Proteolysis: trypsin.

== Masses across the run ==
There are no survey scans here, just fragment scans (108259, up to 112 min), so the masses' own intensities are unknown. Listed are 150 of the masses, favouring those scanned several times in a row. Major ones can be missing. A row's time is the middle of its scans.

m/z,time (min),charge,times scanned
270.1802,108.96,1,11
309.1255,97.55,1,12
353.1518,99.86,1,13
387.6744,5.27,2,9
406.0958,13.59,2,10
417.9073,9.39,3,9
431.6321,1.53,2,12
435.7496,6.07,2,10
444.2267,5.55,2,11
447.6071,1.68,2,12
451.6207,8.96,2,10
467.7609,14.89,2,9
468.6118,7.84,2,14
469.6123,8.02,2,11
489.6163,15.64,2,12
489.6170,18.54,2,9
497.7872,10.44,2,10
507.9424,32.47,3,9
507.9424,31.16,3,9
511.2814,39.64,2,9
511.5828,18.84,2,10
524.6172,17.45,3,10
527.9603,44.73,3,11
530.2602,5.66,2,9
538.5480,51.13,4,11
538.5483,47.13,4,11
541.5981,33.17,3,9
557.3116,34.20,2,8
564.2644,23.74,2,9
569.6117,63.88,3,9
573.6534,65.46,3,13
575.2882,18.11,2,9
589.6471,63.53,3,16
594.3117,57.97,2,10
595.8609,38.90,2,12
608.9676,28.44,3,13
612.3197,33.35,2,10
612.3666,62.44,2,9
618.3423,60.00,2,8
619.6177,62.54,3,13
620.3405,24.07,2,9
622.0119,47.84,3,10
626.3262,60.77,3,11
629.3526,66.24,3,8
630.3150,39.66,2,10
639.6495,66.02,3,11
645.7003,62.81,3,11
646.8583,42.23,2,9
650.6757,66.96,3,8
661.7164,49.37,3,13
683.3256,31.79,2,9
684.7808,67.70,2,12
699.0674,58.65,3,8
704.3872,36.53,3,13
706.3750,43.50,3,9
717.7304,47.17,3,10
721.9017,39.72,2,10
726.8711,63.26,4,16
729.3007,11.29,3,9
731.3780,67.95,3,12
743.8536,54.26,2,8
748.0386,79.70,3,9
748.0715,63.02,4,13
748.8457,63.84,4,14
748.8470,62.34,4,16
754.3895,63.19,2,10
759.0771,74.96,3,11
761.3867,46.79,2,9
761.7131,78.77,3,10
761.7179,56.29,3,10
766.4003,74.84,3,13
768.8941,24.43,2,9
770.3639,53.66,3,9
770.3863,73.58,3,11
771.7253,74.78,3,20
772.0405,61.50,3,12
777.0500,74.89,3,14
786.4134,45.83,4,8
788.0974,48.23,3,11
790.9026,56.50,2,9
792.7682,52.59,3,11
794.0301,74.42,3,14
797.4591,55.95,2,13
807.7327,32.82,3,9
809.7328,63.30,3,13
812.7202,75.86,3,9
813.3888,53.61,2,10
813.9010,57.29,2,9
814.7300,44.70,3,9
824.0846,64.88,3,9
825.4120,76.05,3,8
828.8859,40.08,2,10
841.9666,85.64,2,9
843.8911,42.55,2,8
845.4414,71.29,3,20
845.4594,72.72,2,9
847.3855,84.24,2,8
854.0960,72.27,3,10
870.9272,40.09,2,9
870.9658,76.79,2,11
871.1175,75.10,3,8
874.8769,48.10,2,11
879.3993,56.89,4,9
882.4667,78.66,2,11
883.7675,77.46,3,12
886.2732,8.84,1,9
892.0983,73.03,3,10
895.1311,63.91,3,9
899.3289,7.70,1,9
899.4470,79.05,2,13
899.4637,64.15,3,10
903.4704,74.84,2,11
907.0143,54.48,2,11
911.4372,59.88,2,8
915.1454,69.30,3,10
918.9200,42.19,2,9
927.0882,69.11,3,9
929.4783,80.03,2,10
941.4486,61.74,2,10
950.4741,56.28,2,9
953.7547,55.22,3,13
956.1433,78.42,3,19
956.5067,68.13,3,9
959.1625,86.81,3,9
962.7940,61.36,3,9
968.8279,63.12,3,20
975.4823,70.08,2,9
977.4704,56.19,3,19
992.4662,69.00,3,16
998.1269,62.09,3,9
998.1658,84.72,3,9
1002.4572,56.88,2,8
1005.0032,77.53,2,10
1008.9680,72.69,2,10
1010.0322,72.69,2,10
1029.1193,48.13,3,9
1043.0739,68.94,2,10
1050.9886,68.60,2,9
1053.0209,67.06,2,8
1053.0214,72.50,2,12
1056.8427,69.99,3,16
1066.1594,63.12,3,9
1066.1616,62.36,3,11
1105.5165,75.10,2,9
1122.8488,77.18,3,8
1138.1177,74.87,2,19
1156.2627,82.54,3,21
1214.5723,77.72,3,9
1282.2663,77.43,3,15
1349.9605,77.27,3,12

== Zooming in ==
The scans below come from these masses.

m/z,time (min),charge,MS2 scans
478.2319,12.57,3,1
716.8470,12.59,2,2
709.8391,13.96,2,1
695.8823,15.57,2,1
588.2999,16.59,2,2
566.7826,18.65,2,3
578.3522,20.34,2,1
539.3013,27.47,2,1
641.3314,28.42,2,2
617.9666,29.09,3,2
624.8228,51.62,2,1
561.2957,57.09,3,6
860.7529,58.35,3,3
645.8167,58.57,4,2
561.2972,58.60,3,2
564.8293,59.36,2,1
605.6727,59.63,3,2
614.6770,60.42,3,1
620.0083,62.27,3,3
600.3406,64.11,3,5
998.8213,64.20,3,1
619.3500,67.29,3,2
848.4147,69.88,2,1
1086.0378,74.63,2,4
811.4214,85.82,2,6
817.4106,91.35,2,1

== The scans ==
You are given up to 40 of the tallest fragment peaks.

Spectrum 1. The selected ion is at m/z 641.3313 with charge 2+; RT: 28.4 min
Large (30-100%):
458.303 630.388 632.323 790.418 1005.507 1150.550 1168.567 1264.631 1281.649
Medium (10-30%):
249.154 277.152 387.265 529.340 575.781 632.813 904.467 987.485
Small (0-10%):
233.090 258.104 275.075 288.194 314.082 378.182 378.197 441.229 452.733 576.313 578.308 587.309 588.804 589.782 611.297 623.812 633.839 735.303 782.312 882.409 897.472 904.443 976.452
Top hit: LYTNC[Carbamidomethyl]TAAVLR
How sure: 99%
Alternative assignments: none in contention
Peak assignments: 249.15: a2+ | 277.15: b2+ | 378.20: b3+ | 387.27: y3+ | 452.73: y8++ | 458.30: y4+ | 529.34: y5+ | 575.78: y10-H2O++ | 630.39: y6+ | 632.32: p-H2O++ | 632.81: p-NH3++ | 735.30: b6-H2O+ | 790.42: y7+ | 976.45: b9-H2O+ | 987.49: y9-H2O+ | 1005.51: y9+ | 1150.55: y10-H2O+ | 1168.57: y10+ | 1281.65: p+

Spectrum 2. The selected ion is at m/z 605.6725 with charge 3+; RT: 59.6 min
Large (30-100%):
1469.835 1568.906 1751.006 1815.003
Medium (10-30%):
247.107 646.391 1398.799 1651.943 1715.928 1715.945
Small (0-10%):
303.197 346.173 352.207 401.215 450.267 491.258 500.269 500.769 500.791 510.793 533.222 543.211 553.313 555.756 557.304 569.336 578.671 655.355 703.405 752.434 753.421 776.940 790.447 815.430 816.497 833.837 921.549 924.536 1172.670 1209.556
Top hit: VM[Oxidation]VALREPSLGPVFGVK
How sure: 99%
Alternative assignments: none in contention
Peak assignments: 247.11: b2+ | 303.20: y3+ | 346.17: b3+ | 352.21: y7++ | 401.22: int. GPVF | 450.27: y4+ | 491.26: b9-H2O++ | 500.27: b9++ | 500.79: y10++ | 646.39: y6+ | 703.41: y7+ | 815.43: b7+ | 816.50: y8+ | 1398.80: y13+ | 1469.84: y14+ | 1568.91: y15+ | 1651.94: y16-CH4SO+ | 1715.95: y16+ | 1815.00: p+

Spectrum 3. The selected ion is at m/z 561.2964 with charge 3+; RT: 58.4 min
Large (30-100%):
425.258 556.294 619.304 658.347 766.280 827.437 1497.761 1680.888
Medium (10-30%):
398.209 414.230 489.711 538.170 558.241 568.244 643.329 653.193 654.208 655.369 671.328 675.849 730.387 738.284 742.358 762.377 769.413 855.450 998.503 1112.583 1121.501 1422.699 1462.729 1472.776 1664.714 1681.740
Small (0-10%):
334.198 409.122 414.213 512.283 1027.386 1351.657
Top hit: AIFLHC[Carbamidomethyl]LPAFHDLK
How sure: 99%
Alternative assignments: none in contention
Peak assignments: 414.23: y7++ | 512.28: y4+ | 619.30: y10++ | 675.85: y11++ | 730.39: y6+ | 742.36: b6+ | 827.44: y7+ | 855.45: b7+ | 1422.70: b12+ | 1497.76: y12+

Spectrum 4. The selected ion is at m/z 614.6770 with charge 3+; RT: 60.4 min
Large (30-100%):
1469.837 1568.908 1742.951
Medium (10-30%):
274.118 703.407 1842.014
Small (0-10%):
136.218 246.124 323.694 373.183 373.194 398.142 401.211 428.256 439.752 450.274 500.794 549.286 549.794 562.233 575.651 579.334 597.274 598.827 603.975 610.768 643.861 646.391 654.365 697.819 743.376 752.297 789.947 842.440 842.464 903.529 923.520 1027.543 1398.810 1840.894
Relative to scan 2, the neutral mass is about 27.01 Da heavier. Recurring here: scan 2's y4+, y6+, y7+, y10++, y13+, y14+ and y15+. Moved by the same mass: that scan's b2+ to 274.12, b3+ to 373.19.
Top hit: [Carbamyl]-VMVALREPSLGPVFGVK
How sure: 80%
Alternative assignments: none of these (20%)
Peak assignments: 246.12: a2+ | 274.12: b2+ | 323.69: y6++ | 373.19: b3+ | 450.27: y4+ | 500.79: y10++ | 598.83: b11++ | 646.39: y6+ | 703.41: y7+ | 842.46: b7+ | 903.53: y9+ | 1398.81: y13+ | 1469.84: y14+ | 1568.91: y15+

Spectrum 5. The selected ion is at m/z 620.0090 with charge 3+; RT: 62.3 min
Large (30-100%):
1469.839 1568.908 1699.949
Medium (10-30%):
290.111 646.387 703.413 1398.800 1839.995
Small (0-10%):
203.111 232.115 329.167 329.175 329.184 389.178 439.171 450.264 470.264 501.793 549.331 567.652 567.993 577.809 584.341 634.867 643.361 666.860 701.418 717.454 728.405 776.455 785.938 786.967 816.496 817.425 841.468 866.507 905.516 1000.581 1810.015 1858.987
Compared with scan 2, this peptide measures about 43.01 Da heavier. Recurring here: that scan's y4+, y6+, y7+, y8+, y13+, y14+ and y15+. Moved by the same mass: that scan's b2+ to 290.11, b3+ to 389.18.
Top hit: [Carbamyl]-VM[Oxidation]VALREPSLGPVFGVK
How sure: 85%
Alternative assignments: none of these (15%)
Peak assignments: 290.11: b2+ | 389.18: b3+ | 450.26: y4+ | 549.33: y5+ | 643.36: y12++ | 646.39: y6+ | 703.41: y7+ | 776.46: y15-NH3++ | 816.50: y8+ | 1000.58: y10+ | 1398.80: y13+ | 1469.84: y14+ | 1568.91: y15+

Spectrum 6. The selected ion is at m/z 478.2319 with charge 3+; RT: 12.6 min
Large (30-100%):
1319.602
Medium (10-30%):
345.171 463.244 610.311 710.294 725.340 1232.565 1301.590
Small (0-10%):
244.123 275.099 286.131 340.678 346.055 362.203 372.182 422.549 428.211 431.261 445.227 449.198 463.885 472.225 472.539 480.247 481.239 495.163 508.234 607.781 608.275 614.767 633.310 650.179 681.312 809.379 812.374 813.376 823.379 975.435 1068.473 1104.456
Top hit: ISKD[Methyl]YSDFTNTK
How sure: 75%
Alternative assignments: ISK[Methyl]DYSDFTNTK (10%)
Peak assignments under the best match: 345.17: y3-NH3+ | 362.20: y3+ | 463.24: y4+ | 472.23: p-H2O+++ | 508.23: int. SKD[Methyl]Y | 607.78: y10-H2O++ | 608.28: y10-NH3++ | 610.31: y5+ | 725.34: y6+ | 812.37: y7+ | 823.38: b7+ | 975.44: y8+ | 1232.57: y10+ | 1301.59: y11-H2O+ | 1319.60: y11+

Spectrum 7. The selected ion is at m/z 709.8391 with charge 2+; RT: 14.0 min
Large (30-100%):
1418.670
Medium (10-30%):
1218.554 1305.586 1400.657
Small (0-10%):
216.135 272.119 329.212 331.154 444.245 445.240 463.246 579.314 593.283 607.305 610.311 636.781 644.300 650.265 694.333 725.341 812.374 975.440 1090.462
Top hit: ISKDYSDFTNTK
How sure: 99%
Alternative assignments: none in contention
Peak assignments: 329.21: b3+ | 444.25: b4+ | 445.24: y4-H2O+ | 463.25: y4+ | 593.28: y5-NH3+ | 607.31: b5+ | 610.31: y5+ | 636.78: b11++ | 644.30: y11-H2O++ | 694.33: b6+ | 725.34: y6+ | 812.37: y7+ | 975.44: y8+ | 1090.46: y9+ | 1218.55: y10+ | 1305.59: y11+ | 1418.67: p+

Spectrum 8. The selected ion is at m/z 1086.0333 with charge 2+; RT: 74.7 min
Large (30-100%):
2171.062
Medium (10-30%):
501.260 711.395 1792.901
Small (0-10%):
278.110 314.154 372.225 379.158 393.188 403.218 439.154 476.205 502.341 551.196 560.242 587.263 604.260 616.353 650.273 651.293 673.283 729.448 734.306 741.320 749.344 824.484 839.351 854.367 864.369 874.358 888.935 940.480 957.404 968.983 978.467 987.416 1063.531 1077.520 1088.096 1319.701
Top hit: AYGSPQSYMGSEIAIDVLAAK
How sure: 90%
Alternative assignments: none in contention
Peak assignments: 379.16: b4+ | 476.21: b5+ | 673.28: b7-H2O+ | 729.45: y7+ | 854.37: b8+ | 940.48: y18++ | 968.98: y19++ | 1077.52: p-NH3++ | 1792.90: y17+ | 2171.06: p+

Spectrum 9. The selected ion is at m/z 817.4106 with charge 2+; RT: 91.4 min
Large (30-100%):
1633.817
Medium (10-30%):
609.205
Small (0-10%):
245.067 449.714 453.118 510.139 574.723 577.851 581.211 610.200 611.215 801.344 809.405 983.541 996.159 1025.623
Top hit: C[Pyro-carbamidomethyl]DGHGVPEILEAILK
How sure: 35%
Alternative assignments: none of these (65%)
Peak assignments: 453.12: b4+ | 510.14: b5+ | 581.21: a6+ | 609.21: b6+ | 1025.62: y9+ | 1633.82: p+

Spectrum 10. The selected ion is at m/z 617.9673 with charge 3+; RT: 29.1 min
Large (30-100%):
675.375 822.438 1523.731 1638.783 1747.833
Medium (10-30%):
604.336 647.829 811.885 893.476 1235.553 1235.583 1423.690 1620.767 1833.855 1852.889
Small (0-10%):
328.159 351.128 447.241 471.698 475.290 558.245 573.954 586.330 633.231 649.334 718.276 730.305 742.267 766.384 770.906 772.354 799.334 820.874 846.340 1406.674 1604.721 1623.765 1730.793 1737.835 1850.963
Top hit: NVNTEC[Carbamidomethyl]QLAFAEATRK
How sure: 99%
Alternative assignments: none in contention
Peak assignments: 328.16: b3+ | 447.24: y8++ | 475.29: y4+ | 558.25: b5+ | 586.33: y5-H2O+ | 604.34: y5+ | 647.83: y11++ | 675.38: y6+ | 718.28: b6+ | 822.44: y7+ | 846.34: b7+ | 893.48: y8+ | 1406.67: y12-NH3+ | 1423.69: y12+ | 1620.77: y14-H2O+ | 1638.78: y14+ | 1737.84: y15+

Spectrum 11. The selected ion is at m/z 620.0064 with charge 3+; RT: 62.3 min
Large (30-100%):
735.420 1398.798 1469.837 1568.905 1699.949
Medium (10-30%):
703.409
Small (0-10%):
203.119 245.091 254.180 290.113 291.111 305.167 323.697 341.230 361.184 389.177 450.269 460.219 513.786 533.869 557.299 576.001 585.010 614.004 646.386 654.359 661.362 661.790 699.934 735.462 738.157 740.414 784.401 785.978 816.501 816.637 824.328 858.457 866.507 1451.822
Same precursor as scan 5 and at about the same time. Recurring here: that scan's b3+, y4+, y6+, y7+, y8+, y13+, y14+ and y15+.
Top hit: [Carbamyl]-VM[Oxidation]VALREPSLGPVFGVK
How sure: 85%
Alternative assignments: none of these (15%)
Peak assignments: 290.11: b2+ | 323.70: y6++ | 361.18: a3+ | 389.18: b3+ | 450.27: y4+ | 460.22: b4+ | 614.00: p-H2O+++ | 646.39: y6+ | 703.41: y7+ | 735.42: y14++ | 816.50: y8+ | 858.46: b7+ | 1398.80: y13+ | 1451.82: y14-H2O+ | 1469.84: y14+ | 1568.91: y15+

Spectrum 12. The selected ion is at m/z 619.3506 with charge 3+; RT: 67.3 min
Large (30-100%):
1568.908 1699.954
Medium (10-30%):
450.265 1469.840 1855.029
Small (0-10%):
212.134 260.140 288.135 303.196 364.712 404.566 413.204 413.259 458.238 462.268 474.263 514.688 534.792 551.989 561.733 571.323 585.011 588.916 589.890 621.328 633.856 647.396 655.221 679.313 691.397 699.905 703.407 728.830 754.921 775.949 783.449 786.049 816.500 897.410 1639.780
Compared with scan 2, the neutral mass is about 41.03 Da heavier. Recurring here: that scan's y3+, y4+, y7+, y8+, y14+ and y15+. Shifted by that mass: that scan's b2+ to 288.14.
Top hit: [Carbamidomethyl]-VMVALREPSLGPVFGVK
How sure: 85%
Alternative assignments: none of these (15%)
Peak assignments: 260.14: a2+ | 288.14: b2+ | 303.20: y3+ | 450.27: y4+ | 458.24: b4+ | 571.32: b5+ | 691.40: y13-NH3++ | 699.91: y13++ | 703.41: y7+ | 775.95: y15-H2O++ | 816.50: y8+ | 1469.84: y14+ | 1568.91: y15+ | 1699.95: y16+

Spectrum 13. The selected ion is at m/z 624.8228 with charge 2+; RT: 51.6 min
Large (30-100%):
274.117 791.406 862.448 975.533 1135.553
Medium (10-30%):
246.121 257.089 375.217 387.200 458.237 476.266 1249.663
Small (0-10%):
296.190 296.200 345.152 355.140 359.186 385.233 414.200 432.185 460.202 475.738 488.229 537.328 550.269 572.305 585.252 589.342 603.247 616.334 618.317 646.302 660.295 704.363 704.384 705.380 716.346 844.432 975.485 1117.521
Top hit: LC[Carbamidomethyl]LASDITDLK
How sure: 99%
Alternative assignments: none in contention
Peak assignments: 246.12: a2+ | 274.12: b2+ | 345.15: int. C[Carbamidomethyl]LA | 375.22: y3+ | 387.20: b3+ | 432.19: int. C[Carbamidomethyl]LAS | 458.24: b4+ | 476.27: y4+ | 589.34: y5+ | 660.30: b6+ | 704.38: y6+ | 791.41: y7+ | 844.43: y8-H2O+ | 862.45: y8+ | 975.53: y9+ | 1117.52: y10-H2O+ | 1135.55: y10+

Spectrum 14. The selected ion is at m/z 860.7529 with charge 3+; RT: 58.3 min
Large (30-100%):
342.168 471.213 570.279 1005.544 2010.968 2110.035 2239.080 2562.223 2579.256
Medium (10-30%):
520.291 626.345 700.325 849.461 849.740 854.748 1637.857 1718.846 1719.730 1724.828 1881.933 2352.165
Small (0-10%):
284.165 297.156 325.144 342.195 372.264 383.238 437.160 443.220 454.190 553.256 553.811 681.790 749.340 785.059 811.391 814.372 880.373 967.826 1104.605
Top hit: NNLEVEDEEGSLFVGVDTIHVHK
How sure: 99%
Alternative assignments: none in contention
Peak assignments: 383.24: y3+ | 443.22: a4+ | 454.19: b4-NH3+ | 471.21: b4+ | 520.29: y4+ | 553.26: b5-NH3+ | 570.28: b5+ | 626.35: y11++ | 849.46: y7+ | 854.75: p-H2O+++ | 1005.54: y9+ | 1104.61: y10+ | 1637.86: y15+ | 1881.93: y17+ | 2010.97: y18+ | 2110.04: y19+ | 2239.08: y20+ | 2352.17: y21+

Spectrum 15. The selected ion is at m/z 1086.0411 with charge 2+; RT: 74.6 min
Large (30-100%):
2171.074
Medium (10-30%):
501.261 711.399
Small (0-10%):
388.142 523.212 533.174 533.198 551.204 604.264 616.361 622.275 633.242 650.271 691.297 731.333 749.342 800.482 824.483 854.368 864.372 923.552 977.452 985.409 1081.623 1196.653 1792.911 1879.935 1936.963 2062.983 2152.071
Top hit: AYGSPQSYMGSEIAIDVLAAK
How sure: 90%
Alternative assignments: none in contention
Peak assignments: 604.26: b6+ | 616.36: y6+ | 691.30: b7+ | 800.48: y8+ | 854.37: b8+ | 985.41: b9+ | 1792.91: y17+ | 1879.94: y18+ | 1936.96: y19+

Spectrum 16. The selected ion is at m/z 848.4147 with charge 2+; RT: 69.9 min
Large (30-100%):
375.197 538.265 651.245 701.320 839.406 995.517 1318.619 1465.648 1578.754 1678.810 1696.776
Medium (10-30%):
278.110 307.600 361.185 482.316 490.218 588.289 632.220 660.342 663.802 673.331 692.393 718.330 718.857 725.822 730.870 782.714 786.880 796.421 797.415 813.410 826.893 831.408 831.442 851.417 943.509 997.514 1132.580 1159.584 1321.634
Top hit: LFNYYGAADAEHIIV
How sure: 70%
Alternative assignments: none of these (30%)
Peak assignments: 278.11: int. NY | 375.20: b3+ | 538.27: b4+ | 673.33: a5+ | 701.32: b5+ | 796.42: y7+ | 839.41: p-H2O++ | 995.52: y10+ | 1321.63: y12+ | 1465.65: b13+ | 1578.75: b14+

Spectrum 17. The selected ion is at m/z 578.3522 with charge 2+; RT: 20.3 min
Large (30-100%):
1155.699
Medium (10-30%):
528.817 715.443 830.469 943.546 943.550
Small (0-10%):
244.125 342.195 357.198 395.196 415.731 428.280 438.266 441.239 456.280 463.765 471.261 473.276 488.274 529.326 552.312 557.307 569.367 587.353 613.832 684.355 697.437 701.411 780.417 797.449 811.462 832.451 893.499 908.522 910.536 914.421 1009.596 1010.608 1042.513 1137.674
Top hit: VLLDKVNGAVK
How sure: 99%
Alternative assignments: none in contention
Peak assignments: 415.73: y8++ | 456.28: int. LDKV | 463.77: y9-NH3++ | 471.26: y5-NH3+ | 488.27: y5+ | 528.82: y10++ | 569.37: b5+ | 587.35: y6+ | 715.44: y7+ | 830.47: y8+ | 893.50: b9-NH3+ | 910.54: b9+ | 943.55: y9+ | 1009.60: b10+ | 1155.70: p+

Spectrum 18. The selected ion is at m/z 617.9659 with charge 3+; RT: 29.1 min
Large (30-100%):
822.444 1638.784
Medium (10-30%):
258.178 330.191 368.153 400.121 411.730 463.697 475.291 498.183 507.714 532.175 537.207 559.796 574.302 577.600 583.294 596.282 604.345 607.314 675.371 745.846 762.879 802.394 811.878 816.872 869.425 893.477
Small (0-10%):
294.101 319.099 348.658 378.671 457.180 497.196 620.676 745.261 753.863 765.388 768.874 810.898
Same precursor as scan 10 and at about the same time. The peaks in common include scan 10's y4+, y5+, y6+, y7+, y8+ and y14+.
Top hit: NVNTEC[Carbamidomethyl]QLAFAEATRK
How sure: 99%
Alternative assignments: none in contention
Peak assignments: 411.73: y7++ | 475.29: y4+ | 604.35: y5+ | 675.37: y6+ | 753.86: y13-H2O++ | 762.88: y13++ | 810.90: y14-H2O++ | 822.44: y7+ | 869.43: y15++ | 893.48: y8+ | 1638.78: y14+

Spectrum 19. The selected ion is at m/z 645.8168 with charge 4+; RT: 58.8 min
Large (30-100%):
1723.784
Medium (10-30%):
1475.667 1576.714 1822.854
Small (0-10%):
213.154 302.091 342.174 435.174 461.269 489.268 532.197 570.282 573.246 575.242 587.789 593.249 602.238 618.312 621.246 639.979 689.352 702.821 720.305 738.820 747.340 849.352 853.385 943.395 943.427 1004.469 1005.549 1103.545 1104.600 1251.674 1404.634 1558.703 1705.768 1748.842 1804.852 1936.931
Same neutral mass as scan 14, in a different charge state and at about the same time. The peaks in common include scan 14's b5+, y9+ and y10+.
Top hit: NNLEVEDEEGSLFVGVDTIHVHK
How sure: 90%
Alternative assignments: none in contention
Peak assignments: 342.17: b3+ | 570.28: b5+ | 943.40: b8+ | 1005.55: y9+ | 1104.60: y10+ | 1251.67: y11+
Likely interfering peptide: IVFTADDAVEWAERGEK [z=3] - 461.27: b4+ | 618.31: y5+ | 689.35: y6+ | 1004.47: y8+ | 1103.55: y9+ | 1404.63: y12+ | 1475.67: y13+ | 1576.71: y14+ | 1723.78: y15+ | 1822.85: y16+

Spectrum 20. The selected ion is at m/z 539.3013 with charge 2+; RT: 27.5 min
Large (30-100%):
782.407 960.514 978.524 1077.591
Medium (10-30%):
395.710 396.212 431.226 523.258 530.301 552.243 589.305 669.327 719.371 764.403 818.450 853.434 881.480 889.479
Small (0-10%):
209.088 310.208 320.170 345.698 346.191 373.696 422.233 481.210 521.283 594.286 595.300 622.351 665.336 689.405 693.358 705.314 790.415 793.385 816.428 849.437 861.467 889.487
Top hit: VPVLNGHTAAV
How sure: 99%
Alternative assignments: none in contention
Peak assignments: 310.21: int. PVL | 530.30: p-H2O++ | 669.33: y7+ | 764.40: y8-H2O+ | 782.41: y8+ | 818.45: b8+ | 881.48: y9+ | 889.49: b9+ | 960.51: b10+ | 978.52: y10+ | 1077.59: p+

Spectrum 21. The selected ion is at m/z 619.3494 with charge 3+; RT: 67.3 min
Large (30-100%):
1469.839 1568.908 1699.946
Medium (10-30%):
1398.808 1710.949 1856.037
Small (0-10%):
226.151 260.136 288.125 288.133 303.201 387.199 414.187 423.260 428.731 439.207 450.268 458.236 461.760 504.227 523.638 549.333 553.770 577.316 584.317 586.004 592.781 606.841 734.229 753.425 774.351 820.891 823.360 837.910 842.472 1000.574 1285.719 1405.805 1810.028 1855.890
The same precursor as scan 12 and at about the same time. Shared peaks include that scan's b2+, b4+, y3+, y4+, y14+, y15+ and y16+.
Top hit: [Carbamidomethyl]-VMVALREPSLGPVFGVK
How sure: 80%
Alternative assignments: none of these (20%)
Peak assignments: 260.14: a2+ | 288.13: b2+ | 303.20: y3+ | 387.20: b3+ | 428.73: b7++ | 450.27: y4+ | 458.24: b4+ | 523.64: y15+++ | 549.33: y5+ | 577.32: b10++ | 1000.57: y10+ | 1285.72: y12+ | 1398.81: y13+ | 1469.84: y14+ | 1568.91: y15+ | 1699.95: y16+ | 1856.04: p+

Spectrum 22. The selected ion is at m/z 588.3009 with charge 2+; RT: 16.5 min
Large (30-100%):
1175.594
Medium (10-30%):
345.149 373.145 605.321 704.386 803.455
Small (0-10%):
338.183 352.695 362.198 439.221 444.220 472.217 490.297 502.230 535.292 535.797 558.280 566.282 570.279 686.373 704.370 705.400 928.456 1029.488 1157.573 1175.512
Top hit: [Gln->pyro-Glu]-QGGFVVDKNTK
How sure: 99%
Alternative assignments: none in contention
Peak assignments: 345.15: a4+ | 352.70: y6++ | 362.20: y3+ | 373.15: b4+ | 444.22: a5+ | 472.22: b5+ | 490.30: y4+ | 605.32: y5+ | 686.37: y6-H2O+ | 704.39: y6+ | 803.46: y7+ | 928.46: b9+ | 1029.49: b10+ | 1175.59: p+

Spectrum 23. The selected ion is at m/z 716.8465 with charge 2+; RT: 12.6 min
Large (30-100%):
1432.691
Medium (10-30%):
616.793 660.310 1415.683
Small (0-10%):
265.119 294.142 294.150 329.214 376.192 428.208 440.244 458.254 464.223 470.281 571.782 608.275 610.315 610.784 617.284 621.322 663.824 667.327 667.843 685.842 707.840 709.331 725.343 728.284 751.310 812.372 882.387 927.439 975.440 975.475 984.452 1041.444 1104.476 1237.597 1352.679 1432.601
Top hit: no reliable match

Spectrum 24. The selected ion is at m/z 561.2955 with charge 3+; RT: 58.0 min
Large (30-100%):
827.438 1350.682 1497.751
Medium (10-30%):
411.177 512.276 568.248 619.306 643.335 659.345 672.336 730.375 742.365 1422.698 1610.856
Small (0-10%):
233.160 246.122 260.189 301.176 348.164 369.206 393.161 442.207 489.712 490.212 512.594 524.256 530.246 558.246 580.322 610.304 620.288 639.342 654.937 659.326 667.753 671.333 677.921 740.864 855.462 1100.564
Same precursor as scan 3 and at about the same time. Shared peaks include that scan's b6+, b7+, b12+, y4+, y6+, y7+, y10++ and y12+.
Top hit: AIFLHC[Carbamidomethyl]LPAFHDLK
How sure: 99%
Alternative assignments: none in contention
Peak assignments: 411.18: int. LHC[Carbamidomethyl] | 442.21: int. C[Carbamidomethyl]LPA | 512.28: y4+ | 558.25: int. FLHC[Carbamidomethyl] | 568.25: int. PAFHD | 610.30: y10-H2O++ | 619.31: y10++ | 659.35: y5+ | 730.38: y6+ | 740.86: y12-NH3++ | 742.37: b6+ | 827.44: y7+ | 855.46: b7+ | 1100.56: y9+ | 1350.68: y11+ | 1422.70: b12+ | 1497.75: y12+ | 1610.86: y13+

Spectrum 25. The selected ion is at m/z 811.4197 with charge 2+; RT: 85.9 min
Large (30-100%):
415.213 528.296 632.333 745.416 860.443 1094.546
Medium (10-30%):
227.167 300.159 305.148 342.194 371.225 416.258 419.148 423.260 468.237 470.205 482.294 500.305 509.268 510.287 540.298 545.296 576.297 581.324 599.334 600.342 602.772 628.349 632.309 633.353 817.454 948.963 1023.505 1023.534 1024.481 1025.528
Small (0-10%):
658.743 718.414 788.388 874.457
Top hit: SVIDIAYDISEGLAR
How sure: 99%
Alternative assignments: none in contention
Peak assignments: 415.21: b4+ | 416.26: y4+ | 500.31: a5+ | 510.29: b5-H2O+ | 528.30: b5+ | 545.30: y5+ | 581.32: b6-H2O+ | 599.33: b6+ | 632.33: y6+ | 745.42: y7+ | 860.44: y8+ | 1023.51: y9+ | 1094.55: y10+

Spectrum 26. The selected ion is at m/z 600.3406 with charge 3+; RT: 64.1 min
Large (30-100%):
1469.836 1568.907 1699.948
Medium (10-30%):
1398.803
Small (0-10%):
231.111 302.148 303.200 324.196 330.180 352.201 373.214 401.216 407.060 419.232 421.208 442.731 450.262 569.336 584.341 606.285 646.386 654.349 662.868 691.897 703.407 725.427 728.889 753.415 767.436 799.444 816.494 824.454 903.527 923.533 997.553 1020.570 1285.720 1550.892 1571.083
Against scan 12, this peptide measures about 57.03 Da lighter. The peaks in common include that scan's y3+, y4+, y7+, y8+, y14+, y15+ and y16+. Moved by the same mass: that scan's b2+ to 231.11, b4+ to 401.22.
Top hit: VMVALREPSLGPVFGVK
How sure: 99%
Alternative assignments: none in contention
Peak assignments: 231.11: b2+ | 303.20: y3+ | 330.18: b3+ | 401.22: b4+ | 450.26: y4+ | 646.39: y6+ | 703.41: y7+ | 799.44: b7+ | 816.49: y8+ | 903.53: y9+ | 1285.72: y12+ | 1398.80: y13+ | 1469.84: y14+ | 1550.89: y15-H2O+ | 1568.91: y15+ | 1699.95: y16+

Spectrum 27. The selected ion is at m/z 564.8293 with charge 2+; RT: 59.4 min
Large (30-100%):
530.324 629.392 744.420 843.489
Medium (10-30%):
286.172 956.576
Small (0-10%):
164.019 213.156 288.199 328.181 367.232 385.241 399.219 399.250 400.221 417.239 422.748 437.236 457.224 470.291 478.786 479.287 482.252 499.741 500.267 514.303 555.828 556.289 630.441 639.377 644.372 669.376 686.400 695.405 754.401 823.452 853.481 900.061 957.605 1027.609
Top hit: TAIVDVIELR
How sure: 99%
Alternative assignments: none in contention
Peak assignments: 213.16: int. IV | 286.17: b3+ | 288.20: y2+ | 328.18: int. IVD | 367.23: b4-H2O+ | 385.24: b4+ | 399.22: int. AIVD | 400.22: y3-NH3+ | 417.24: y3+ | 457.22: int. DVIE | 478.79: y8++ | 482.25: b5-H2O+ | 500.27: b5+ | 514.30: y9++ | 530.32: y4+ | 555.83: p-H2O++ | 629.39: y5+ | 744.42: y6+ | 823.45: b8-H2O+ | 843.49: y7+ | 956.58: y8+ | 1027.61: y9+

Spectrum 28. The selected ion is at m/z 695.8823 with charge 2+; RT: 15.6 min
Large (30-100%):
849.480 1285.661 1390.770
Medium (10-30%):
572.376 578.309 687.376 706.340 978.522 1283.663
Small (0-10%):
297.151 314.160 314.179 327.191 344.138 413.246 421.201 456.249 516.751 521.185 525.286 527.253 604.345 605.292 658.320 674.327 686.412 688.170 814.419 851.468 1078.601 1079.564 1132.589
Top hit: ANKVEYNNVVIK
How sure: 95%
Alternative assignments: none in contention
Peak assignments: 297.15: b3-NH3+ | 314.18: b3+ | 413.25: b4+ | 516.75: b9++ | 572.38: y5+ | 686.41: y6+ | 687.38: p-NH3++ | 849.48: y7+ | 978.52: y8+

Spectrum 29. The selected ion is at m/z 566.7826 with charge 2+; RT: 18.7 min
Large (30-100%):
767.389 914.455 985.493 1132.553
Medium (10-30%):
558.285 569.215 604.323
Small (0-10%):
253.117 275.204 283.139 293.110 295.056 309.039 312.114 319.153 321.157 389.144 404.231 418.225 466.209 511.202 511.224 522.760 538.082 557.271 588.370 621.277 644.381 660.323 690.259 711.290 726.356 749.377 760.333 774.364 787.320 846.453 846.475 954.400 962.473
Top hit: FAFYEEAKK
How sure: 99%
Alternative assignments: none in contention
Peak assignments: 275.20: y2+ | 293.11: int. YE | 511.22: b4-H2O+ | 569.22: int. FYEE | 604.32: y5+ | 749.38: y6-H2O+ | 767.39: y6+ | 787.32: b6+ | 914.46: y7+ | 985.49: y8+ | 1132.55: p+

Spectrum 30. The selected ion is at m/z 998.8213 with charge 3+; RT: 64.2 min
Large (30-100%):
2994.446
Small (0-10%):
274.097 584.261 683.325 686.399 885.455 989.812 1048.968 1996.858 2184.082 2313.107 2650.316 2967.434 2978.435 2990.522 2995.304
Top hit: GTDAPAAVQASYDNDKTDEFVLPTVIEK
How sure: 60%
Alternative assignments: none of these (40%)
Peak assignments: 274.10: b3+ | 584.26: b7+ | 683.33: b8+ | 686.40: y6+ | 1048.97: b20++ | 2184.08: y19+ | 2650.32: y24+ | 2994.45: p+

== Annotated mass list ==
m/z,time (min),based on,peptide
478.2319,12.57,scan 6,ISKD[Methyl]YSDFTNTK (site uncertain)
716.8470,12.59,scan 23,unassigned
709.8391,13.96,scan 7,ISKDYSDFTNTK
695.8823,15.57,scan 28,ANKVEYNNVVIK
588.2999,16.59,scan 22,[Gln->pyro-Glu]-QGGFVVDKNTK
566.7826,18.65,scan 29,FAFYEEAKK
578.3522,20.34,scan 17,VLLDKVNGAVK
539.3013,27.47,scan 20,VPVLNGHTAAV
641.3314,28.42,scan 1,LYTNC[Carbamidomethyl]TAAVLR
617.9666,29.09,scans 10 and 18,NVNTEC[Carbamidomethyl]QLAFAEATRK
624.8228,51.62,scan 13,LC[Carbamidomethyl]LASDITDLK
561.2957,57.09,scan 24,AIFLHC[Carbamidomethyl]LPAFHDLK
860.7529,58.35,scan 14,NNLEVEDEEGSLFVGVDTIHVHK
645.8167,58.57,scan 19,NNLEVEDEEGSLFVGVDTIHVHK
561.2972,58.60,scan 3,AIFLHC[Carbamidomethyl]LPAFHDLK
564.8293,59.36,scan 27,TAIVDVIELR
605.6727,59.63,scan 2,VM[Oxidation]VALREPSLGPVFGVK
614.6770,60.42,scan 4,[Carbamyl]-VMVALREPSLGPVFGVK (uncertain)
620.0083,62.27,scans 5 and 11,[Carbamyl]-VM[Oxidation]VALREPSLGPVFGVK
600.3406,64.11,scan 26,VMVALREPSLGPVFGVK
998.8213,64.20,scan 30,GTDAPAAVQASYDNDKTDEFVLPTVIEK (uncertain)
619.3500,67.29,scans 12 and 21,[Carbamidomethyl]-VMVALREPSLGPVFGVK
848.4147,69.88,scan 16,LFNYYGAADAEHIIV (uncertain)
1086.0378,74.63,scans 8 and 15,AYGSPQSYMGSEIAIDVLAAK
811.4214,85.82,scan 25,SVIDIAYDISEGLAR
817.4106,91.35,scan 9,C[Pyro-carbamidomethyl]DGHGVPEILEAILK (only a guess)